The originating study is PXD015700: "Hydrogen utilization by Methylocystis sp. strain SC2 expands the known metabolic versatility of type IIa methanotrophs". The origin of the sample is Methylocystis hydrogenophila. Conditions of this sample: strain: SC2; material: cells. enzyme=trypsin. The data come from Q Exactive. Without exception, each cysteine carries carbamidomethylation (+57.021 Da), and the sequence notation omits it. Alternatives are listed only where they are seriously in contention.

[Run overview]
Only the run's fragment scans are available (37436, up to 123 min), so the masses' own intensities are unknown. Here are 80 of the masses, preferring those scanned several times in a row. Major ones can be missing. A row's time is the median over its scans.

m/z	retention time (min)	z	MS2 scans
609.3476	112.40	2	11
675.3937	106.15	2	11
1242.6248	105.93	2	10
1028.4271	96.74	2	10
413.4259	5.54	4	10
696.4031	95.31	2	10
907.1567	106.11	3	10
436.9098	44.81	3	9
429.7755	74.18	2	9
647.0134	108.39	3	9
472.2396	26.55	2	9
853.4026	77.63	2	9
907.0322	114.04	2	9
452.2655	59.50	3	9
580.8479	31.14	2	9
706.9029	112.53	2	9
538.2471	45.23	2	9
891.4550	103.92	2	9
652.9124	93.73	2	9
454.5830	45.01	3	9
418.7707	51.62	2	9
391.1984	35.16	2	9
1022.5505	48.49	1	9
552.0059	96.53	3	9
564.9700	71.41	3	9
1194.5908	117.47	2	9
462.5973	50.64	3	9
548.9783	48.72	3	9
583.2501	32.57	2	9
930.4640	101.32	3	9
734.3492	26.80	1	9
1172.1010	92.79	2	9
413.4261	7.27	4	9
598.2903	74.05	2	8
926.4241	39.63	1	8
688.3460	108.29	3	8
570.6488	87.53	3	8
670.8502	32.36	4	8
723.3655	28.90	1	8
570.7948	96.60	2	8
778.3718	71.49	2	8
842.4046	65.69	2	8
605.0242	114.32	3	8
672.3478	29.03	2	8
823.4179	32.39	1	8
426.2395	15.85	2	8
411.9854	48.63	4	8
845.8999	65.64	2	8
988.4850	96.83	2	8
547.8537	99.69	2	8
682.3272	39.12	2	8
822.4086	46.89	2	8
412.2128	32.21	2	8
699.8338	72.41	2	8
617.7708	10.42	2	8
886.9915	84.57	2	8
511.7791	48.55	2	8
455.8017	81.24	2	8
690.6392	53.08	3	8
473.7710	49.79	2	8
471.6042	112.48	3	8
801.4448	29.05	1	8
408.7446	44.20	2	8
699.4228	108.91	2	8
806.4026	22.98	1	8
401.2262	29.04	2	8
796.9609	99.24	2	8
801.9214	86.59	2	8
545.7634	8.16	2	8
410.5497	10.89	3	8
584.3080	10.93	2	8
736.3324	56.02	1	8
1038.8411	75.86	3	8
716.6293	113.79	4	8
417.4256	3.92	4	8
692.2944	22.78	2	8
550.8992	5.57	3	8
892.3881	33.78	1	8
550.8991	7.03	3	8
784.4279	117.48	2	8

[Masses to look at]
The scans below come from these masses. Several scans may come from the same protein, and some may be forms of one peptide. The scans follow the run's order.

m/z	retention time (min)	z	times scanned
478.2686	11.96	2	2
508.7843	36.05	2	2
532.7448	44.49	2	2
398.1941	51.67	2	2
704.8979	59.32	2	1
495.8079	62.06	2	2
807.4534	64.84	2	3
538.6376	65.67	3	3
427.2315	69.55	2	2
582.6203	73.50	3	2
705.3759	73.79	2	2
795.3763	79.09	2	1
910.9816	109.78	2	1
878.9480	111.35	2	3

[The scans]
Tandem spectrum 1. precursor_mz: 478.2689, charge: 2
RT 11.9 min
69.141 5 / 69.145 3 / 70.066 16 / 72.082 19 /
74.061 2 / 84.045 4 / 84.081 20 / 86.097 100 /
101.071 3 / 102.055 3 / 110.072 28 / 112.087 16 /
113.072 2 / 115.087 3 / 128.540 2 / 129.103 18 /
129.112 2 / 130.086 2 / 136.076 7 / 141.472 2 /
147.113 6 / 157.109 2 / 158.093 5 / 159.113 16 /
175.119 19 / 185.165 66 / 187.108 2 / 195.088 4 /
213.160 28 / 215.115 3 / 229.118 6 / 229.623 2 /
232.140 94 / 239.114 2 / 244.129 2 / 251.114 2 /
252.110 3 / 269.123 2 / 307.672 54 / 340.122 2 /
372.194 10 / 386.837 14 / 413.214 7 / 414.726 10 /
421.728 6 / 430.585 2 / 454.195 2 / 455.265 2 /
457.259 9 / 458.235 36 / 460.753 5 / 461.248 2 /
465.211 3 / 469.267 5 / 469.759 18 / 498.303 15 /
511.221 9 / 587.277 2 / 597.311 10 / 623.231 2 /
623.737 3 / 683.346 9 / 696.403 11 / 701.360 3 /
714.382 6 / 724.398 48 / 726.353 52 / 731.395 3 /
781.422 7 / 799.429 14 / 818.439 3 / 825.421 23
Sequences that fit:
* IVERPEGR - 95%
Fragment matches:
175.119 → y1
232.140 → y2
458.235 → y4
229.623 → y4(2+)
307.672 → y5(2+)
372.194 → y6(2+)
421.728 → y7(2+)
213.160 → b2
498.303 → b4
724.398 → b6
781.422 → b7
157.109 → y1-H2O
158.093 → y1-NH3
215.115 → y2-NH3
597.311 → y5-NH3
726.353 → y6-NH3
825.421 → y7-NH3
413.214 → y7-NH3(2+)
185.165 → a2
696.403 → a6
469.267 → prec-H2O(2+)
469.759 → prec-NH3(2+)
229.118 → internal VE
70.066 → imm(P)
72.082 → imm(V)
84.045 → imm(E-H2O)
86.097 → imm(L/I)
102.055 → imm(E)
112.087 → imm(R-NH3)
129.112 → imm(R)

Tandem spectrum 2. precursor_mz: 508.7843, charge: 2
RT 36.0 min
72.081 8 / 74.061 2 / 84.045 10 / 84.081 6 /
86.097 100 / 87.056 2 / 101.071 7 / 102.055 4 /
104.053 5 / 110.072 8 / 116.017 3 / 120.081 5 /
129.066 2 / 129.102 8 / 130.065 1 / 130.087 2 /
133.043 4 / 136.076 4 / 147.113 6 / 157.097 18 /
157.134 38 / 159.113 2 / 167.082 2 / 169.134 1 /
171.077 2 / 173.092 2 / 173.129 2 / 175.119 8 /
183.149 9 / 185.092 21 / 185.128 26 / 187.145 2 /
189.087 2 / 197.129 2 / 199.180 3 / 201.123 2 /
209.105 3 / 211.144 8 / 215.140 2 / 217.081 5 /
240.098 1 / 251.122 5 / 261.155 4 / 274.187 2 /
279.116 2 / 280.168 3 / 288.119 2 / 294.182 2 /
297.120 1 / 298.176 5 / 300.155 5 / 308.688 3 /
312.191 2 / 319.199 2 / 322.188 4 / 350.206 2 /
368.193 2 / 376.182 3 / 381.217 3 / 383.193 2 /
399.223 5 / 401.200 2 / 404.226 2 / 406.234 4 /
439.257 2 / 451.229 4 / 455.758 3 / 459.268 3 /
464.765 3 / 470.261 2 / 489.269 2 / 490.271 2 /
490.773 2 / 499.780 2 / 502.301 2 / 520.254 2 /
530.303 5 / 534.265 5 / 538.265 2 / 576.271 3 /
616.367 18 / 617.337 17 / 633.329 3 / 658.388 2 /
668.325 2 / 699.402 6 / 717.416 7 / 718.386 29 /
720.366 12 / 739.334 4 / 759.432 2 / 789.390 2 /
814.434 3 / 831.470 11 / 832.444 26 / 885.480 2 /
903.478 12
Sequences that fit:
* LADTPLSTAK - 99%
Fragment matches:
147.113 → y1
319.199 → y3
406.234 → y4
616.367 → y6
308.688 → y6(2+)
717.416 → y7
832.444 → y8
903.478 → y9
185.128 → b2
300.155 → b3
401.200 → b4
129.102 → y1-H2O
130.087 → y1-NH3
201.123 → y2-NH3
699.402 → y7-H2O
350.206 → y7-H2O(2+)
814.434 → y8-H2O
885.480 → y9-H2O
383.193 → b4-H2O
157.134 → a2
499.780 → prec-H2O(2+)
171.077 → internal ST-H2O
173.092 → internal TA
183.149 → internal PL-CO
189.087 → internal ST
211.144 → internal PL
217.081 → internal DT
280.168 → internal PLS-H2O
288.119 → internal ADT
294.182 → internal TPL-H2O
298.176 → internal PLS
312.191 → internal TPL
399.223 → internal TPLS
470.261 → internal PLSTA
74.061 → imm(T)
84.081 → imm(K-NH3)
86.097 → imm(L/I)

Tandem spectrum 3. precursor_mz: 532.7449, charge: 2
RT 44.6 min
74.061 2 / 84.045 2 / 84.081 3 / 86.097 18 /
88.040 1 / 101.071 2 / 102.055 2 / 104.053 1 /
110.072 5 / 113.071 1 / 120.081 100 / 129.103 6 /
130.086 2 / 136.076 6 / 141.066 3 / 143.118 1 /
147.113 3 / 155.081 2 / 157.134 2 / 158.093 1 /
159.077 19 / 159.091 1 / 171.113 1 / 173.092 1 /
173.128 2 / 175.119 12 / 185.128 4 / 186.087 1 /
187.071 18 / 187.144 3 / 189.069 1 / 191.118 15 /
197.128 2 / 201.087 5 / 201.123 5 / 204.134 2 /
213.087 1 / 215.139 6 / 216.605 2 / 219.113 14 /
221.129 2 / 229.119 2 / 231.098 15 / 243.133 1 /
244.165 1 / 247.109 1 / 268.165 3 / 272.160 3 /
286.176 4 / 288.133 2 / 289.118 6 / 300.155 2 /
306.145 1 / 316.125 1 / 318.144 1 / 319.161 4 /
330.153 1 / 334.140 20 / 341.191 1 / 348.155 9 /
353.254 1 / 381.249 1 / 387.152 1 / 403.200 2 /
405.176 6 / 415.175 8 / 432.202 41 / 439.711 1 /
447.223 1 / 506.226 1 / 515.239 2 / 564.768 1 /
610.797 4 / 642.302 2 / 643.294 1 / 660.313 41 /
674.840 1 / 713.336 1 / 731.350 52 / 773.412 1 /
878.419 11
Sequences that fit:
* DAFAEVPCR - 98%
Fragment matches:
175.119 → y1
432.202 → y3
660.313 → y5
731.350 → y6
878.419 → y7
439.711 → y7(2+)
187.071 → b2
334.140 → b3
405.176 → b4
158.093 → y1-NH3
415.175 → y3-NH3
642.302 → y5-H2O
713.336 → y6-H2O
316.125 → b3-H2O
88.040 → a1
159.077 → a2
306.145 → a3
173.092 → internal AE-CO
191.118 → internal AF-CO
197.128 → internal VP
201.087 → internal AE
201.123 → internal EV-CO
219.113 → internal AF
229.119 → internal EV
300.155 → internal AEV
348.155 → internal FAE
447.223 → internal FAEV
84.045 → imm(E-H2O)
102.055 → imm(E)
120.081 → imm(F)

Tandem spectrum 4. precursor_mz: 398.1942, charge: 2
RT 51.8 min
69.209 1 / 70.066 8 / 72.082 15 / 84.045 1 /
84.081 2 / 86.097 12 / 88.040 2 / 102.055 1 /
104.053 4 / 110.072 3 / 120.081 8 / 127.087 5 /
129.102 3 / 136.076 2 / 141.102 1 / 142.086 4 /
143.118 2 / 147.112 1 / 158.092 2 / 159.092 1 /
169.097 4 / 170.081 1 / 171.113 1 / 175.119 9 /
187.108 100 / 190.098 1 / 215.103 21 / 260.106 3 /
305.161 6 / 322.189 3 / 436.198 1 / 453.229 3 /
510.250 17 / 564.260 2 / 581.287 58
Sequences that fit:
* DVAGMFR - 99%
Fragment matches:
175.119 → y1
322.189 → y2
453.229 → y3
510.250 → y4
581.287 → y5
215.103 → b2
158.092 → y1-NH3
305.161 → y2-NH3
436.198 → y3-NH3
564.260 → y5-NH3
88.040 → a1
187.108 → a2
143.118 → internal VA-CO
171.113 → internal VA
260.106 → internal AGM
72.082 → imm(V)
104.053 → imm(M)
120.081 → imm(F)

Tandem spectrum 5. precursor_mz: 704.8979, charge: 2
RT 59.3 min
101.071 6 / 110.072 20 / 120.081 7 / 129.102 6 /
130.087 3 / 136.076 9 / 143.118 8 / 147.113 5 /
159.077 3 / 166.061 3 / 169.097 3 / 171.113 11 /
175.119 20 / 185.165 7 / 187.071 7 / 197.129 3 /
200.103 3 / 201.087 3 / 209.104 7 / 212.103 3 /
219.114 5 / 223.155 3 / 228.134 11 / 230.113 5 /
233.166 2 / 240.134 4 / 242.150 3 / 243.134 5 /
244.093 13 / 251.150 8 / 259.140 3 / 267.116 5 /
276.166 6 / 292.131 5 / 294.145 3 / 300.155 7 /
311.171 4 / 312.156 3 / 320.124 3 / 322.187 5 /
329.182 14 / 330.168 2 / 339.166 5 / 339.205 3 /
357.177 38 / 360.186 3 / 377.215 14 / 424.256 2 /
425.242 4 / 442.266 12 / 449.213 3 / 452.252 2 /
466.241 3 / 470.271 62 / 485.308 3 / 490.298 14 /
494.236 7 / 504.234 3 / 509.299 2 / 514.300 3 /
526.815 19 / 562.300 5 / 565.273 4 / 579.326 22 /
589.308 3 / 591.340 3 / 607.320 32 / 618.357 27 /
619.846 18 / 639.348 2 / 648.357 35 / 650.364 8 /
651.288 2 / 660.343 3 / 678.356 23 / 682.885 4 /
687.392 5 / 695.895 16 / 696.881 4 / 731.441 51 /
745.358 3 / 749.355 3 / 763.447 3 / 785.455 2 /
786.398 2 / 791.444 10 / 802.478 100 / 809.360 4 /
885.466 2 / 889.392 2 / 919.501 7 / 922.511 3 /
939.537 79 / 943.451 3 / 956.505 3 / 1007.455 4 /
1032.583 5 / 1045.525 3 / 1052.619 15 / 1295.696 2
Sequences that fit:
* LGGELHALQLTTR - 99%
Fragment matches:
175.119 → y1
276.166 → y2
377.215 → y3
490.298 → y4
618.357 → y5
731.441 → y6
802.478 → y7
939.537 → y8
470.271 → y8(2+)
1052.619 → y9
526.815 → y9(2+)
591.340 → y10(2+)
619.846 → y11(2+)
1295.696 → y12
648.357 → y12(2+)
171.113 → b2
228.134 → b3
357.177 → b4
607.320 → b6
678.356 → b7
791.444 → b8
919.501 → b9
1032.583 → b10
259.140 → y2-NH3
360.186 → y3-NH3
785.455 → y7-NH3
922.511 → y8-NH3
639.348 → y12-H2O(2+)
339.166 → b4-H2O
452.252 → b5-H2O
589.308 → b6-H2O
660.343 → b7-H2O
143.118 → a2
329.182 → a4
579.326 → a6
650.364 → a7
763.447 → a8
695.895 → prec-H2O(2+)
159.077 → internal GE-CO
187.071 → internal GE
209.104 → internal HA
223.155 → internal LH-CO
242.150 → internal LQ
243.134 → internal EL
244.093 → internal GGE
251.150 → internal LH
300.155 → internal GEL
322.187 → internal LHA
101.071 → imm(Q)
110.072 → imm(H)

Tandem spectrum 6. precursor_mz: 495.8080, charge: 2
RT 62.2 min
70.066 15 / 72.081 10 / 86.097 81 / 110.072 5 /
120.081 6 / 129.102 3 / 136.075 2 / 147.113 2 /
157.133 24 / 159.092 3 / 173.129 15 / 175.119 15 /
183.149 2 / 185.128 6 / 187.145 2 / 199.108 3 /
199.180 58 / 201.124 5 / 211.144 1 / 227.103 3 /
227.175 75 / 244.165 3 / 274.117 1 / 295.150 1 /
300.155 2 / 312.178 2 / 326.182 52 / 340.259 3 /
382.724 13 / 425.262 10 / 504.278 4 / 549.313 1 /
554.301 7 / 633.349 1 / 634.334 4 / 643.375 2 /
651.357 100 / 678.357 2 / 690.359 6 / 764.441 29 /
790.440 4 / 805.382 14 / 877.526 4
Sequences that fit:
* LLLPELHR - 99%
Fragment matches:
175.119 → y1
312.178 → y2
425.262 → y3
554.301 → y4
651.357 → y5
326.182 → y5(2+)
764.441 → y6
382.724 → y6(2+)
877.526 → y7
227.175 → b2
340.259 → b3
295.150 → y2-NH3
633.349 → y5-H2O
634.334 → y5-NH3
199.180 → a2
183.149 → internal LP-CO
199.108 → internal PE-CO
211.144 → internal LP
227.103 → internal PE
70.066 → imm(P)
86.097 → imm(L/I)
110.072 → imm(H)

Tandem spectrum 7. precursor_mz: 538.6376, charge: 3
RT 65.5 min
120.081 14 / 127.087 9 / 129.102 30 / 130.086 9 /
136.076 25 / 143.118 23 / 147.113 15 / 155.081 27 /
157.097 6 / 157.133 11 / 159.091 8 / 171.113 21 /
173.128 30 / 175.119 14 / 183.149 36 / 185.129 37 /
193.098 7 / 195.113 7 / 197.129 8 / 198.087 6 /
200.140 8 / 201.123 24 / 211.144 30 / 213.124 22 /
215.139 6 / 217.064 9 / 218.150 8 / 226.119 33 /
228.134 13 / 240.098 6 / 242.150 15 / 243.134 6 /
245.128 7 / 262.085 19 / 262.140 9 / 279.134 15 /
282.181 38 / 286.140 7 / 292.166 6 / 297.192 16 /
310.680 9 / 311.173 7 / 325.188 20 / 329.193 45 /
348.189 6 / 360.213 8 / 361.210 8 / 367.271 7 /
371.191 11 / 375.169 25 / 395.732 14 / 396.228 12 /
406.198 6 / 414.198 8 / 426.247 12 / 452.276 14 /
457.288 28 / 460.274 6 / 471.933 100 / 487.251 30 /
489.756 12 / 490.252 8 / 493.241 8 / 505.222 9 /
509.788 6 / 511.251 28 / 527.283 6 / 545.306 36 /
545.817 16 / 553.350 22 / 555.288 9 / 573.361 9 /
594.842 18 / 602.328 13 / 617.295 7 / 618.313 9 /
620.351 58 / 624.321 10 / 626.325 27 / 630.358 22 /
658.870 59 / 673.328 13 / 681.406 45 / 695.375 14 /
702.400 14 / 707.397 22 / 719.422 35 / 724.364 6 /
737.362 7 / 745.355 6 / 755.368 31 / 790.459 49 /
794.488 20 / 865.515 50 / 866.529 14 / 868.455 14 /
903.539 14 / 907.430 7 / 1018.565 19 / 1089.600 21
Sequences that fit:
* LSPGAVADIAVYKPGR - 99%
Fragment matches:
175.119 → y1
329.193 → y3
457.288 → y4
620.351 → y5
310.680 → y5(2+)
719.422 → y6
360.213 → y6(2+)
790.459 → y7
395.732 → y7(2+)
903.539 → y8
452.276 → y8(2+)
1018.565 → y9
509.788 → y9(2+)
1089.600 → y10
545.306 → y10(2+)
594.842 → y11(2+)
630.358 → y12(2+)
658.870 → y13(2+)
707.397 → y14(2+)
471.933 → y14(3+)
201.123 → b2
702.400 → y6-NH3
173.128 → a2
226.119 → internal PGA
228.134 → internal GAV
242.150 → internal AVA
286.140 → internal VAD
325.188 → internal PGAV
371.191 → internal ADIA
511.251 → internal PGAVAD
136.076 → imm(Y)

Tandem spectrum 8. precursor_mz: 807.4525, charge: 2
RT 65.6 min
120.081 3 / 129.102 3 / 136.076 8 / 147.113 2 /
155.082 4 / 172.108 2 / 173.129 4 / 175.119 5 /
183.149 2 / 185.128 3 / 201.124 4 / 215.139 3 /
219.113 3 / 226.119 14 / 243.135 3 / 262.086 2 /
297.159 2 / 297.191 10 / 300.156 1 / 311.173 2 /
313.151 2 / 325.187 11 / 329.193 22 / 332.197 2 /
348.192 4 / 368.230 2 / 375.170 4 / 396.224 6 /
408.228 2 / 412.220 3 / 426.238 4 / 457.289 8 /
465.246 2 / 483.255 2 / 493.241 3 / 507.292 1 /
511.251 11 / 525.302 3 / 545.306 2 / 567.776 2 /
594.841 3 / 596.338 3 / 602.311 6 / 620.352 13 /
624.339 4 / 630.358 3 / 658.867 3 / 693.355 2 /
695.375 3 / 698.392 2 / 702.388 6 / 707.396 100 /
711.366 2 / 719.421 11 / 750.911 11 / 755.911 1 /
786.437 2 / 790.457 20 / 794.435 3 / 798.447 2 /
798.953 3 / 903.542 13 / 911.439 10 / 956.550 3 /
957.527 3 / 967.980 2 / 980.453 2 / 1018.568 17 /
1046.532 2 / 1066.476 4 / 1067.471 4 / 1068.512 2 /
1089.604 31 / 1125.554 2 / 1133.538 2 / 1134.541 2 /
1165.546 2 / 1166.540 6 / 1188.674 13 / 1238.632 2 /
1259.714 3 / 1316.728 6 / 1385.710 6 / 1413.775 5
The same neutral mass as scan 7, at another charge and at about the same time. Shared peaks include that scan's y8, y9, y10, y10(2+), y11(2+), y12(2+), y13(2+) and y14(2+).
Sequences that fit:
* LSPGAVADIAVYKPGR - 99%
Fragment matches:
175.119 → y1
329.193 → y3
457.289 → y4
620.352 → y5
719.421 → y6
790.457 → y7
903.542 → y8
1018.568 → y9
1089.604 → y10
545.306 → y10(2+)
1188.674 → y11
594.841 → y11(2+)
1259.714 → y12
630.358 → y12(2+)
1316.728 → y13
658.867 → y13(2+)
1413.775 → y14
707.396 → y14(2+)
750.911 → y15(2+)
201.124 → b2
426.238 → b5
525.302 → b6
596.338 → b7
711.366 → b8
702.388 → y6-NH3
698.392 → y14-H2O(2+)
408.228 → b5-H2O
507.292 → b6-H2O
693.355 → b8-H2O
173.129 → a2
798.447 → prec-H2O(2+)
155.082 → internal PG
185.128 → internal IA
226.119 → internal PGA
300.156 → internal ADI
313.151 → internal SPGA
325.187 → internal PGAV
396.224 → internal PGAVA
511.251 → internal PGAVAD
136.076 → imm(Y)
798.953 → prec-H2O(2+) 13C

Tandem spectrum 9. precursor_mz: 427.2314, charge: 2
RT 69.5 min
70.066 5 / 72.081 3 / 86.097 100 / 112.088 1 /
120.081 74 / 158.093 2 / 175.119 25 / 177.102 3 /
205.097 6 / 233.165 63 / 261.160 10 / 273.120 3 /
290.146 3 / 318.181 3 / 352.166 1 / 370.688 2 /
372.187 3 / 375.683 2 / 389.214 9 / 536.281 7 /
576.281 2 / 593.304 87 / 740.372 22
Sequences that fit:
* LFGFVDR - 99%
Fragment matches:
175.119 → y1
290.146 → y2
389.214 → y3
536.281 → y4
593.304 → y5
740.372 → y6
370.688 → y6(2+)
261.160 → b2
318.181 → b3
158.093 → y1-NH3
273.120 → y2-NH3
372.187 → y3-NH3
576.281 → y5-NH3
233.165 → a2
177.102 → internal FG-CO
205.097 → internal FG
352.166 → internal FGF
72.081 → imm(V)
86.097 → imm(L/I)
112.088 → imm(R-NH3)
120.081 → imm(F)

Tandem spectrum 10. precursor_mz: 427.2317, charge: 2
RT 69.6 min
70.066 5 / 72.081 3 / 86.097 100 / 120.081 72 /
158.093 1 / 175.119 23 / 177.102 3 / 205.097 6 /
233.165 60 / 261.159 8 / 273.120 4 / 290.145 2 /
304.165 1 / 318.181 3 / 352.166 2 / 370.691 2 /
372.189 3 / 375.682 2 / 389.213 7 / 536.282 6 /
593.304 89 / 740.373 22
Same precursor as scan 9 and at about the same time. The peaks in common include scan 9's b3, y1, y2, y3, y4, y5, y6 and y6(2+).
Sequences that fit:
* LFGFVDR - 99%
Fragment matches:
175.119 → y1
290.145 → y2
389.213 → y3
536.282 → y4
593.304 → y5
740.373 → y6
370.691 → y6(2+)
261.159 → b2
318.181 → b3
158.093 → y1-NH3
273.120 → y2-NH3
372.189 → y3-NH3
233.165 → a2
177.102 → internal FG-CO
205.097 → internal FG
304.165 → internal GFV
352.166 → internal FGF
72.081 → imm(V)
86.097 → imm(L/I)
120.081 → imm(F)

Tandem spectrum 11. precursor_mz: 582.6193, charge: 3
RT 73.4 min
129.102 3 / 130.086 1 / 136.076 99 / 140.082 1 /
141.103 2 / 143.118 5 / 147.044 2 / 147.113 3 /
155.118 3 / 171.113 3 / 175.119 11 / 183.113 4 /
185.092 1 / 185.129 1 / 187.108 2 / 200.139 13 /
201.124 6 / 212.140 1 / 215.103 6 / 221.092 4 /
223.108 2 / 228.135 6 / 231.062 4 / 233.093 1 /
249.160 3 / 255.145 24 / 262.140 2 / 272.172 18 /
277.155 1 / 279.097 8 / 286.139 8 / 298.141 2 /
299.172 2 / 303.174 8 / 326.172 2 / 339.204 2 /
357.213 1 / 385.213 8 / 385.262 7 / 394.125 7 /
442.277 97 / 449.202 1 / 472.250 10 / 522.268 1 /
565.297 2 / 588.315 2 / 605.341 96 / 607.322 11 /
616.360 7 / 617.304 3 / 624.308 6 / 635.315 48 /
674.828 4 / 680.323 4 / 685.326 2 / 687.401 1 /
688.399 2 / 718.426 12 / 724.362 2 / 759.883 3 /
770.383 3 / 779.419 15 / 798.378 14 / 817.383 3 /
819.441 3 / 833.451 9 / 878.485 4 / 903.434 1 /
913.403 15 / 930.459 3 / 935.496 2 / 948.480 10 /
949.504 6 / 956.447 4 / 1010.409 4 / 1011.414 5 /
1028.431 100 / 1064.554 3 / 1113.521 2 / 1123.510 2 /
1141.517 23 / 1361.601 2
Sequences that fit:
* RLDSYYDDLYGLPR - 99%
Fragment matches:
175.119 → y1
272.172 → y2
442.277 → y4
605.341 → y5
303.174 → y5(2+)
718.426 → y6
833.451 → y7
948.480 → y8
472.250 → b4
635.315 → b5
798.378 → b6
913.403 → b7
1028.431 → b8
1141.517 → b9
1361.601 → b11
255.145 → y2-NH3
588.315 → y5-NH3
930.459 → y8-H2O
617.304 → b5-H2O
1011.414 → b8-NH3
1123.510 → b9-H2O
607.322 → a5
770.383 → a6
1113.521 → a9
143.118 → internal GL-CO
171.113 → internal GL
221.092 → internal YG
231.062 → internal DD
249.160 → internal LY-CO
277.155 → internal LY
279.097 → internal YD
394.125 → internal YDD
449.202 → internal DLYG
136.076 → imm(Y)

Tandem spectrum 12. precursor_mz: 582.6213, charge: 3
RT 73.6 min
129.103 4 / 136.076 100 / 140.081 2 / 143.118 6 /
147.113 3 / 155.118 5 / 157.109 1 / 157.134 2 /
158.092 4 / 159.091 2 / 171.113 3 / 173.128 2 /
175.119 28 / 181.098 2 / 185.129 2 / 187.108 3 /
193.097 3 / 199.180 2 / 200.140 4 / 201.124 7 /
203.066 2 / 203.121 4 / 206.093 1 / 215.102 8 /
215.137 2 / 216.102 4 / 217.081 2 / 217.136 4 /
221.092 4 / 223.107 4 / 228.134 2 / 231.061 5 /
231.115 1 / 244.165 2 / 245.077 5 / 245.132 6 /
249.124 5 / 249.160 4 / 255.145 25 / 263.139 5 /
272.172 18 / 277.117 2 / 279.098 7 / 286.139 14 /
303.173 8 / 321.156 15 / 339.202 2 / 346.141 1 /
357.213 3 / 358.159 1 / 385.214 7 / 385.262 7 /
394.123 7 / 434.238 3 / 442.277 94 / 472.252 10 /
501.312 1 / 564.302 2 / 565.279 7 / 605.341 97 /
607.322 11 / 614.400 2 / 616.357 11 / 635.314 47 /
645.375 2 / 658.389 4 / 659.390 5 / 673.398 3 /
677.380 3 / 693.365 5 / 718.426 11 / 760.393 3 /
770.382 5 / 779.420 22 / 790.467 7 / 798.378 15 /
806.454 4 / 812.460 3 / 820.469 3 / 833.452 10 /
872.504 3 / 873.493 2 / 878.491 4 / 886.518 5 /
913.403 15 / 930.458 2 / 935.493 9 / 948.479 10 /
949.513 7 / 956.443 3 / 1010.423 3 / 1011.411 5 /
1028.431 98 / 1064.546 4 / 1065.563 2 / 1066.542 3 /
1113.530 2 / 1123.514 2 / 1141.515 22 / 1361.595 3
The same precursor as scan 11 and at about the same time. Shared peaks include that scan's y1, y2, y4, y5, y5(2+), y6, y7 and y8.
Sequences that fit:
* RLDSYYDDLYGLPR - 99%
Fragment matches:
175.119 → y1
272.172 → y2
442.277 → y4
605.341 → y5
303.173 → y5(2+)
718.426 → y6
833.452 → y7
948.479 → y8
472.252 → b4
635.314 → b5
798.378 → b6
913.403 → b7
1028.431 → b8
1141.515 → b9
1361.595 → b11
157.109 → y1-H2O
158.092 → y1-NH3
255.145 → y2-NH3
1010.423 → b8-H2O
1011.411 → b8-NH3
1123.514 → b9-H2O
607.322 → a5
770.382 → a6
143.118 → internal GL-CO
171.113 → internal GL
193.097 → internal YG-CO
203.066 → internal DS
221.092 → internal YG
231.061 → internal DD
279.098 → internal YD
394.123 → internal YDD
136.076 → imm(Y)

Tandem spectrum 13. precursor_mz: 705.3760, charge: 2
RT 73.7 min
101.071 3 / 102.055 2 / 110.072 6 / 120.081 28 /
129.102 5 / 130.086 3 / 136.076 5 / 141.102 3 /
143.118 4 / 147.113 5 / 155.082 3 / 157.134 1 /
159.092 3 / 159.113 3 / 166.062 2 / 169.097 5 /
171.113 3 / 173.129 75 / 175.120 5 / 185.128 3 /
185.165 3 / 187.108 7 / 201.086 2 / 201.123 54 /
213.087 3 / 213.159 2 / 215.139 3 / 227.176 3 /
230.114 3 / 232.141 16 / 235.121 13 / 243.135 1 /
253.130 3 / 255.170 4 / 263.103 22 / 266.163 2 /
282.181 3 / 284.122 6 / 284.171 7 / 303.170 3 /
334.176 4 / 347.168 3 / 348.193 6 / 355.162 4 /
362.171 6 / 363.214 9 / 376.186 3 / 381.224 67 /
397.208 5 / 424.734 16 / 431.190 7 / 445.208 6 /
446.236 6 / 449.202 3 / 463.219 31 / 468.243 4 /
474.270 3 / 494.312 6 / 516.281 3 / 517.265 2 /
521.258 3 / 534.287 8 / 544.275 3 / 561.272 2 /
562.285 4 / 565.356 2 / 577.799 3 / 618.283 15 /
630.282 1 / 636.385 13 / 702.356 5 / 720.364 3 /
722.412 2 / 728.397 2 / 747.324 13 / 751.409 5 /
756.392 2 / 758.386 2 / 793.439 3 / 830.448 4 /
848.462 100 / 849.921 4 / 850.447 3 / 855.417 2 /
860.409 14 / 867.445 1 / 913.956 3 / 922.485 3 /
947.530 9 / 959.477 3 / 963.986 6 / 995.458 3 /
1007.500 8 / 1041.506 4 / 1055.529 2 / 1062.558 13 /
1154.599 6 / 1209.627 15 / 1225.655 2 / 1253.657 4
Sequences that fit:
* SIFDVPDAALPHK - 99%
Fragment matches:
147.113 → y1
284.171 → y2
381.224 → y3
494.312 → y4
636.385 → y6
751.409 → y7
848.462 → y8
424.734 → y8(2+)
947.530 → y9
474.270 → y9(2+)
1062.558 → y10
1209.627 → y11
201.123 → b2
348.193 → b3
463.219 → b4
562.285 → b5
129.102 → y1-H2O
130.086 → y1-NH3
266.163 → y2-H2O
363.214 → y3-H2O
830.448 → y8-H2O
445.208 → b4-H2O
544.275 → b5-H2O
173.129 → a2
157.134 → internal AL-CO
185.128 → internal AL
213.087 → internal PD
235.121 → internal PH
263.103 → internal FD
282.181 → internal ALP
284.122 → internal PDA
355.162 → internal PDAA
362.171 → internal FDV
376.186 → internal IFD
468.243 → internal PDAAL
110.072 → imm(H)
120.081 → imm(F)

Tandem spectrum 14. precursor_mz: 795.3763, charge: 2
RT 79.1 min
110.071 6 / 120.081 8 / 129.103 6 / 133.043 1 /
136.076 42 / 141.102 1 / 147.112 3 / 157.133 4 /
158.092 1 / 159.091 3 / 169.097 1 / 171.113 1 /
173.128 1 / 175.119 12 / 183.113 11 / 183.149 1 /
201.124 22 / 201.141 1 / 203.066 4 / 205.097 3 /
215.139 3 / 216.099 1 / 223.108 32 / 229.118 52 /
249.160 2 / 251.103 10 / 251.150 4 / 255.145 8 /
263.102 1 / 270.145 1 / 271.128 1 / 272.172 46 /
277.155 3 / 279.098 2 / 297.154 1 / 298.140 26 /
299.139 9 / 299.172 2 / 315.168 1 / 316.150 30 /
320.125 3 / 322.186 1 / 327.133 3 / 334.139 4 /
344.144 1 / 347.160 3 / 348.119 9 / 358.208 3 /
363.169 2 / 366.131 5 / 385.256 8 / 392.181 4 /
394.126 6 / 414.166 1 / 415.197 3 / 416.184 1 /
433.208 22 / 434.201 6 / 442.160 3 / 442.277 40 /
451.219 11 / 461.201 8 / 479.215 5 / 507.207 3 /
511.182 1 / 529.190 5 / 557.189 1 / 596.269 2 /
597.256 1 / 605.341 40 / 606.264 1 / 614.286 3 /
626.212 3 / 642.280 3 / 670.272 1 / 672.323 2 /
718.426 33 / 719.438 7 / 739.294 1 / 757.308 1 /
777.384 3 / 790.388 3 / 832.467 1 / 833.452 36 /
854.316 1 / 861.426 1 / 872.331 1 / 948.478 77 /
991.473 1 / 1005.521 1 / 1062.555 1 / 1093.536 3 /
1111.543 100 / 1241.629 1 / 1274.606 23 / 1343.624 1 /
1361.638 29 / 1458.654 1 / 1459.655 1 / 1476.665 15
Compared with scan 11, this peptide measures about 156.10 Da lighter. The peaks in common include scan 11's y1, y2, y4, y5, y6, y7 and y8. Moved by the same mass: that scan's b4 to 316.150 (b3 here), b5 to 479.215 (b4 here), b6 to 642.280 (b5 here), b7 to 757.308 (b6 here), b8 to 872.331 (b7 here).
Sequences that fit:
* LDSYYDDLYGLPR - 99%
Fragment matches:
175.119 → y1
272.172 → y2
385.256 → y3
442.277 → y4
605.341 → y5
718.426 → y6
833.452 → y7
948.478 → y8
1111.543 → y9
1274.606 → y10
1361.638 → y11
1476.665 → y12
229.118 → b2
316.150 → b3
479.215 → b4
642.280 → b5
757.308 → b6
872.331 → b7
158.092 → y1-NH3
255.145 → y2-NH3
1093.536 → y9-H2O
1343.624 → y11-H2O
672.323 → y11-H2O(2+)
1458.654 → y12-H2O
298.140 → b3-H2O
461.201 → b4-H2O
739.294 → b6-H2O
854.316 → b7-H2O
201.124 → a2
451.219 → a4
614.286 → a5
171.113 → internal GL
203.066 → internal DS
223.108 → internal SY-CO
249.160 → internal LY-CO
251.103 → internal SY
277.155 → internal LY
279.098 → internal YD
299.139 → internal YY-CO
327.133 → internal YY
344.144 → internal DDL
348.119 → internal DSY-H2O
366.131 → internal DSY
392.181 → internal DLY
394.126 → internal YDD
414.166 → internal SYY
442.160 → internal YYD
507.207 → internal YDDL
529.190 → internal DSYY
557.189 → internal YYDD
136.076 → imm(Y)
1459.655 → y12-H2O 13C

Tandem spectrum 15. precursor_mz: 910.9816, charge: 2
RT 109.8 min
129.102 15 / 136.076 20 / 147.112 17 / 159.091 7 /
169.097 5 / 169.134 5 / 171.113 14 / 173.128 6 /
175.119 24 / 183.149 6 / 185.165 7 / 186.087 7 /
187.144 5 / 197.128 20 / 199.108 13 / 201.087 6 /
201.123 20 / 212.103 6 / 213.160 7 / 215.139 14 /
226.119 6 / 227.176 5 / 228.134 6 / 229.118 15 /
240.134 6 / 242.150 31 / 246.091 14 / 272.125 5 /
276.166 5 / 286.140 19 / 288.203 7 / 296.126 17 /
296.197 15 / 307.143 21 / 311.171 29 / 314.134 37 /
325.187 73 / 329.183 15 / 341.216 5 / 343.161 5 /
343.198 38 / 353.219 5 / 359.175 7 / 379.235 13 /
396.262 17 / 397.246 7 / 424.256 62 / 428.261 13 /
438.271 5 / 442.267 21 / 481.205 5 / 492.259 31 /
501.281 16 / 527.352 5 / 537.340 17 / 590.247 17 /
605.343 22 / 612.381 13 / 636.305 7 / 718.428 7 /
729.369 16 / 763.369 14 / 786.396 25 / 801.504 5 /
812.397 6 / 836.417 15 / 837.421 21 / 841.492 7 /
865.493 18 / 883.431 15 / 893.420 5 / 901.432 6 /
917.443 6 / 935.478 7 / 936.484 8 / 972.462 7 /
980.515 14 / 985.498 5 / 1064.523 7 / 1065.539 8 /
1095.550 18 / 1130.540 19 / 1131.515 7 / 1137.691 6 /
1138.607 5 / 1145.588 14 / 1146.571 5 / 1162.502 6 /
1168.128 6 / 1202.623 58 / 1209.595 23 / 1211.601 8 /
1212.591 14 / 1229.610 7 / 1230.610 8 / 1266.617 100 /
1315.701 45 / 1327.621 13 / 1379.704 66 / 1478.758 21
Sequences that fit:
* GALTVLGNDDFLLGM[+15.9949]LR - 99%
Fragment matches:
175.119 → y1
288.203 → y2
492.259 → y4
605.343 → y5
718.428 → y6
865.493 → y7
980.515 → y8
1095.550 → y9
1209.595 → y10
1266.617 → y11
1379.704 → y12
1478.758 → y13
242.150 → b3
343.198 → b4
442.267 → b5
612.381 → b7
428.261 → y4-CH4SO
801.504 → y7-CH4SO
1145.588 → y10-CH4SO
1202.623 → y11-CH4SO
1315.701 → y12-CH4SO
325.187 → b4-H2O
424.256 → b5-H2O
537.340 → b6-H2O

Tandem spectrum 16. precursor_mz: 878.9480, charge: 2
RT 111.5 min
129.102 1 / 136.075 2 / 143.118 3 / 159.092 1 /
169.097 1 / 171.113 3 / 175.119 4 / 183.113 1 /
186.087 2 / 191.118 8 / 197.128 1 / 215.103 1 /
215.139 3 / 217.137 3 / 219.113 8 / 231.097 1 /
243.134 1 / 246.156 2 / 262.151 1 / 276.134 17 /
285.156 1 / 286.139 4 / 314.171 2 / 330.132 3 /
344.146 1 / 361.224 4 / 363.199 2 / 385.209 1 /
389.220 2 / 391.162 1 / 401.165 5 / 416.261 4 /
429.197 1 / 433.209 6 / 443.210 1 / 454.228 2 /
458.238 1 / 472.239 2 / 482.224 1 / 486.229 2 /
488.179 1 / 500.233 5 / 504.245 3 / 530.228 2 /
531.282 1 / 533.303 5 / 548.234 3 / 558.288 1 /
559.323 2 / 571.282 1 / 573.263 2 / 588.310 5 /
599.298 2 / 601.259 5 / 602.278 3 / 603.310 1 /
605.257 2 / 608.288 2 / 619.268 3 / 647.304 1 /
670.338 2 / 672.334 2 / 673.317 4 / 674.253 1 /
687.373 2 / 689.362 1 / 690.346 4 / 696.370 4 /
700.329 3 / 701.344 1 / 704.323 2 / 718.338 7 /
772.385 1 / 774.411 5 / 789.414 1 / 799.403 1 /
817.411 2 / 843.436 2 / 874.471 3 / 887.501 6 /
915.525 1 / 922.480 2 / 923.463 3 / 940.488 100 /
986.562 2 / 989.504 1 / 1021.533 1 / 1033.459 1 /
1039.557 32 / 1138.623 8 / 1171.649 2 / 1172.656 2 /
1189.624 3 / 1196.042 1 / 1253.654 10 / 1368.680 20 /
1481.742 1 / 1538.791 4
Sequences that fit:
* AFGLDDVVPFYGLTSR - 99%
Fragment matches:
175.119 → y1
262.151 → y2
363.199 → y3
533.303 → y5
696.370 → y6
843.436 → y7
940.488 → y8
1039.557 → y9
1138.623 → y10
1253.654 → y11
1368.680 → y12
1538.791 → y14
219.113 → b2
276.134 → b3
389.220 → b4
504.245 → b5
619.268 → b6
718.338 → b7
817.411 → b8
922.480 → y8-H2O
923.463 → y8-NH3
601.259 → b6-H2O
700.329 → b7-H2O
799.403 → b8-H2O
191.118 → a2
361.224 → a4
690.346 → a7
789.414 → a8
143.118 → internal GL-CO
171.113 → internal GL
197.128 → internal VP
215.103 → internal DV
215.139 → internal LT
286.139 → internal GLD
314.171 → internal DVV
330.132 → internal DDV
344.146 → internal LDD
401.165 → internal GLDD
429.197 → internal DDVV
433.209 → internal FGLD
443.210 → internal LDDV
136.075 → imm(Y)

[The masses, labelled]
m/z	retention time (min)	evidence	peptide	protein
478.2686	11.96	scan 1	IVERPEGR	Formylmethanofuran dehydrogenase subunit A (A0A3G8MBG9)
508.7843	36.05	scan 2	LADTPLSTAK	Formylmethanofuran dehydrogenase subunit A (A0A3G8MBG9)
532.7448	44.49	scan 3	DAFAEVPCR	Formylmethanofuran dehydrogenase subunit A (A0A3G8MBG9)
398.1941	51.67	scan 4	DVAGMFR	Formylmethanofuran dehydrogenase subunit A (A0A3G8MBG9)
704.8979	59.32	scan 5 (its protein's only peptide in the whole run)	LGGELHALQLTTR	BolA family transcriptional regulator (A0A3G8M9F8) (rests on one peptide)
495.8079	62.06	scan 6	LLLPELHR	Formylmethanofuran dehydrogenase subunit A (A0A3G8MBG9)
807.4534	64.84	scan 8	LSPGAVADIAVYKPGR	a variant or close relative of Formylmethanofuran dehydrogenase subunit A (A0A3G8MBG9)
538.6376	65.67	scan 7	LSPGAVADIAVYKPGR	a variant or close relative of Formylmethanofuran dehydrogenase subunit A (A0A3G8MBG9)
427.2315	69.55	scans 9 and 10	LFGFVDR	a variant or close relative of Formylmethanofuran dehydrogenase subunit A (A0A3G8MBG9)
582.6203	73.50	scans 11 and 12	RLDSYYDDLYGLPR	Formylmethanofuran dehydrogenase subunit A (A0A3G8MBG9)
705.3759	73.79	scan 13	SIFDVPDAALPHK	a variant or close relative of Formylmethanofuran dehydrogenase subunit A (A0A3G8MBG9)
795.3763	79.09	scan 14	LDSYYDDLYGLPR	Formylmethanofuran dehydrogenase subunit A (A0A3G8MBG9)
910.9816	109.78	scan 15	GALTVLGNDDFLLGM[+15.9949]LR	Formylmethanofuran dehydrogenase subunit A (A0A3G8MBG9)
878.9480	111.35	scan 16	AFGLDDVVPFYGLTSR	Formylmethanofuran dehydrogenase subunit A (A0A3G8MBG9)

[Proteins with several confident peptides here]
- Scans 1, 2, 3, 4, 6, 7, 8, 9, 10, 11, 12, 13, 14, 15 and 16: 12 peptides of Formylmethanofuran dehydrogenase subunit A (EHO51_19140, A0A3G8MBG9, Methylocystis rosea) or of its close relatives.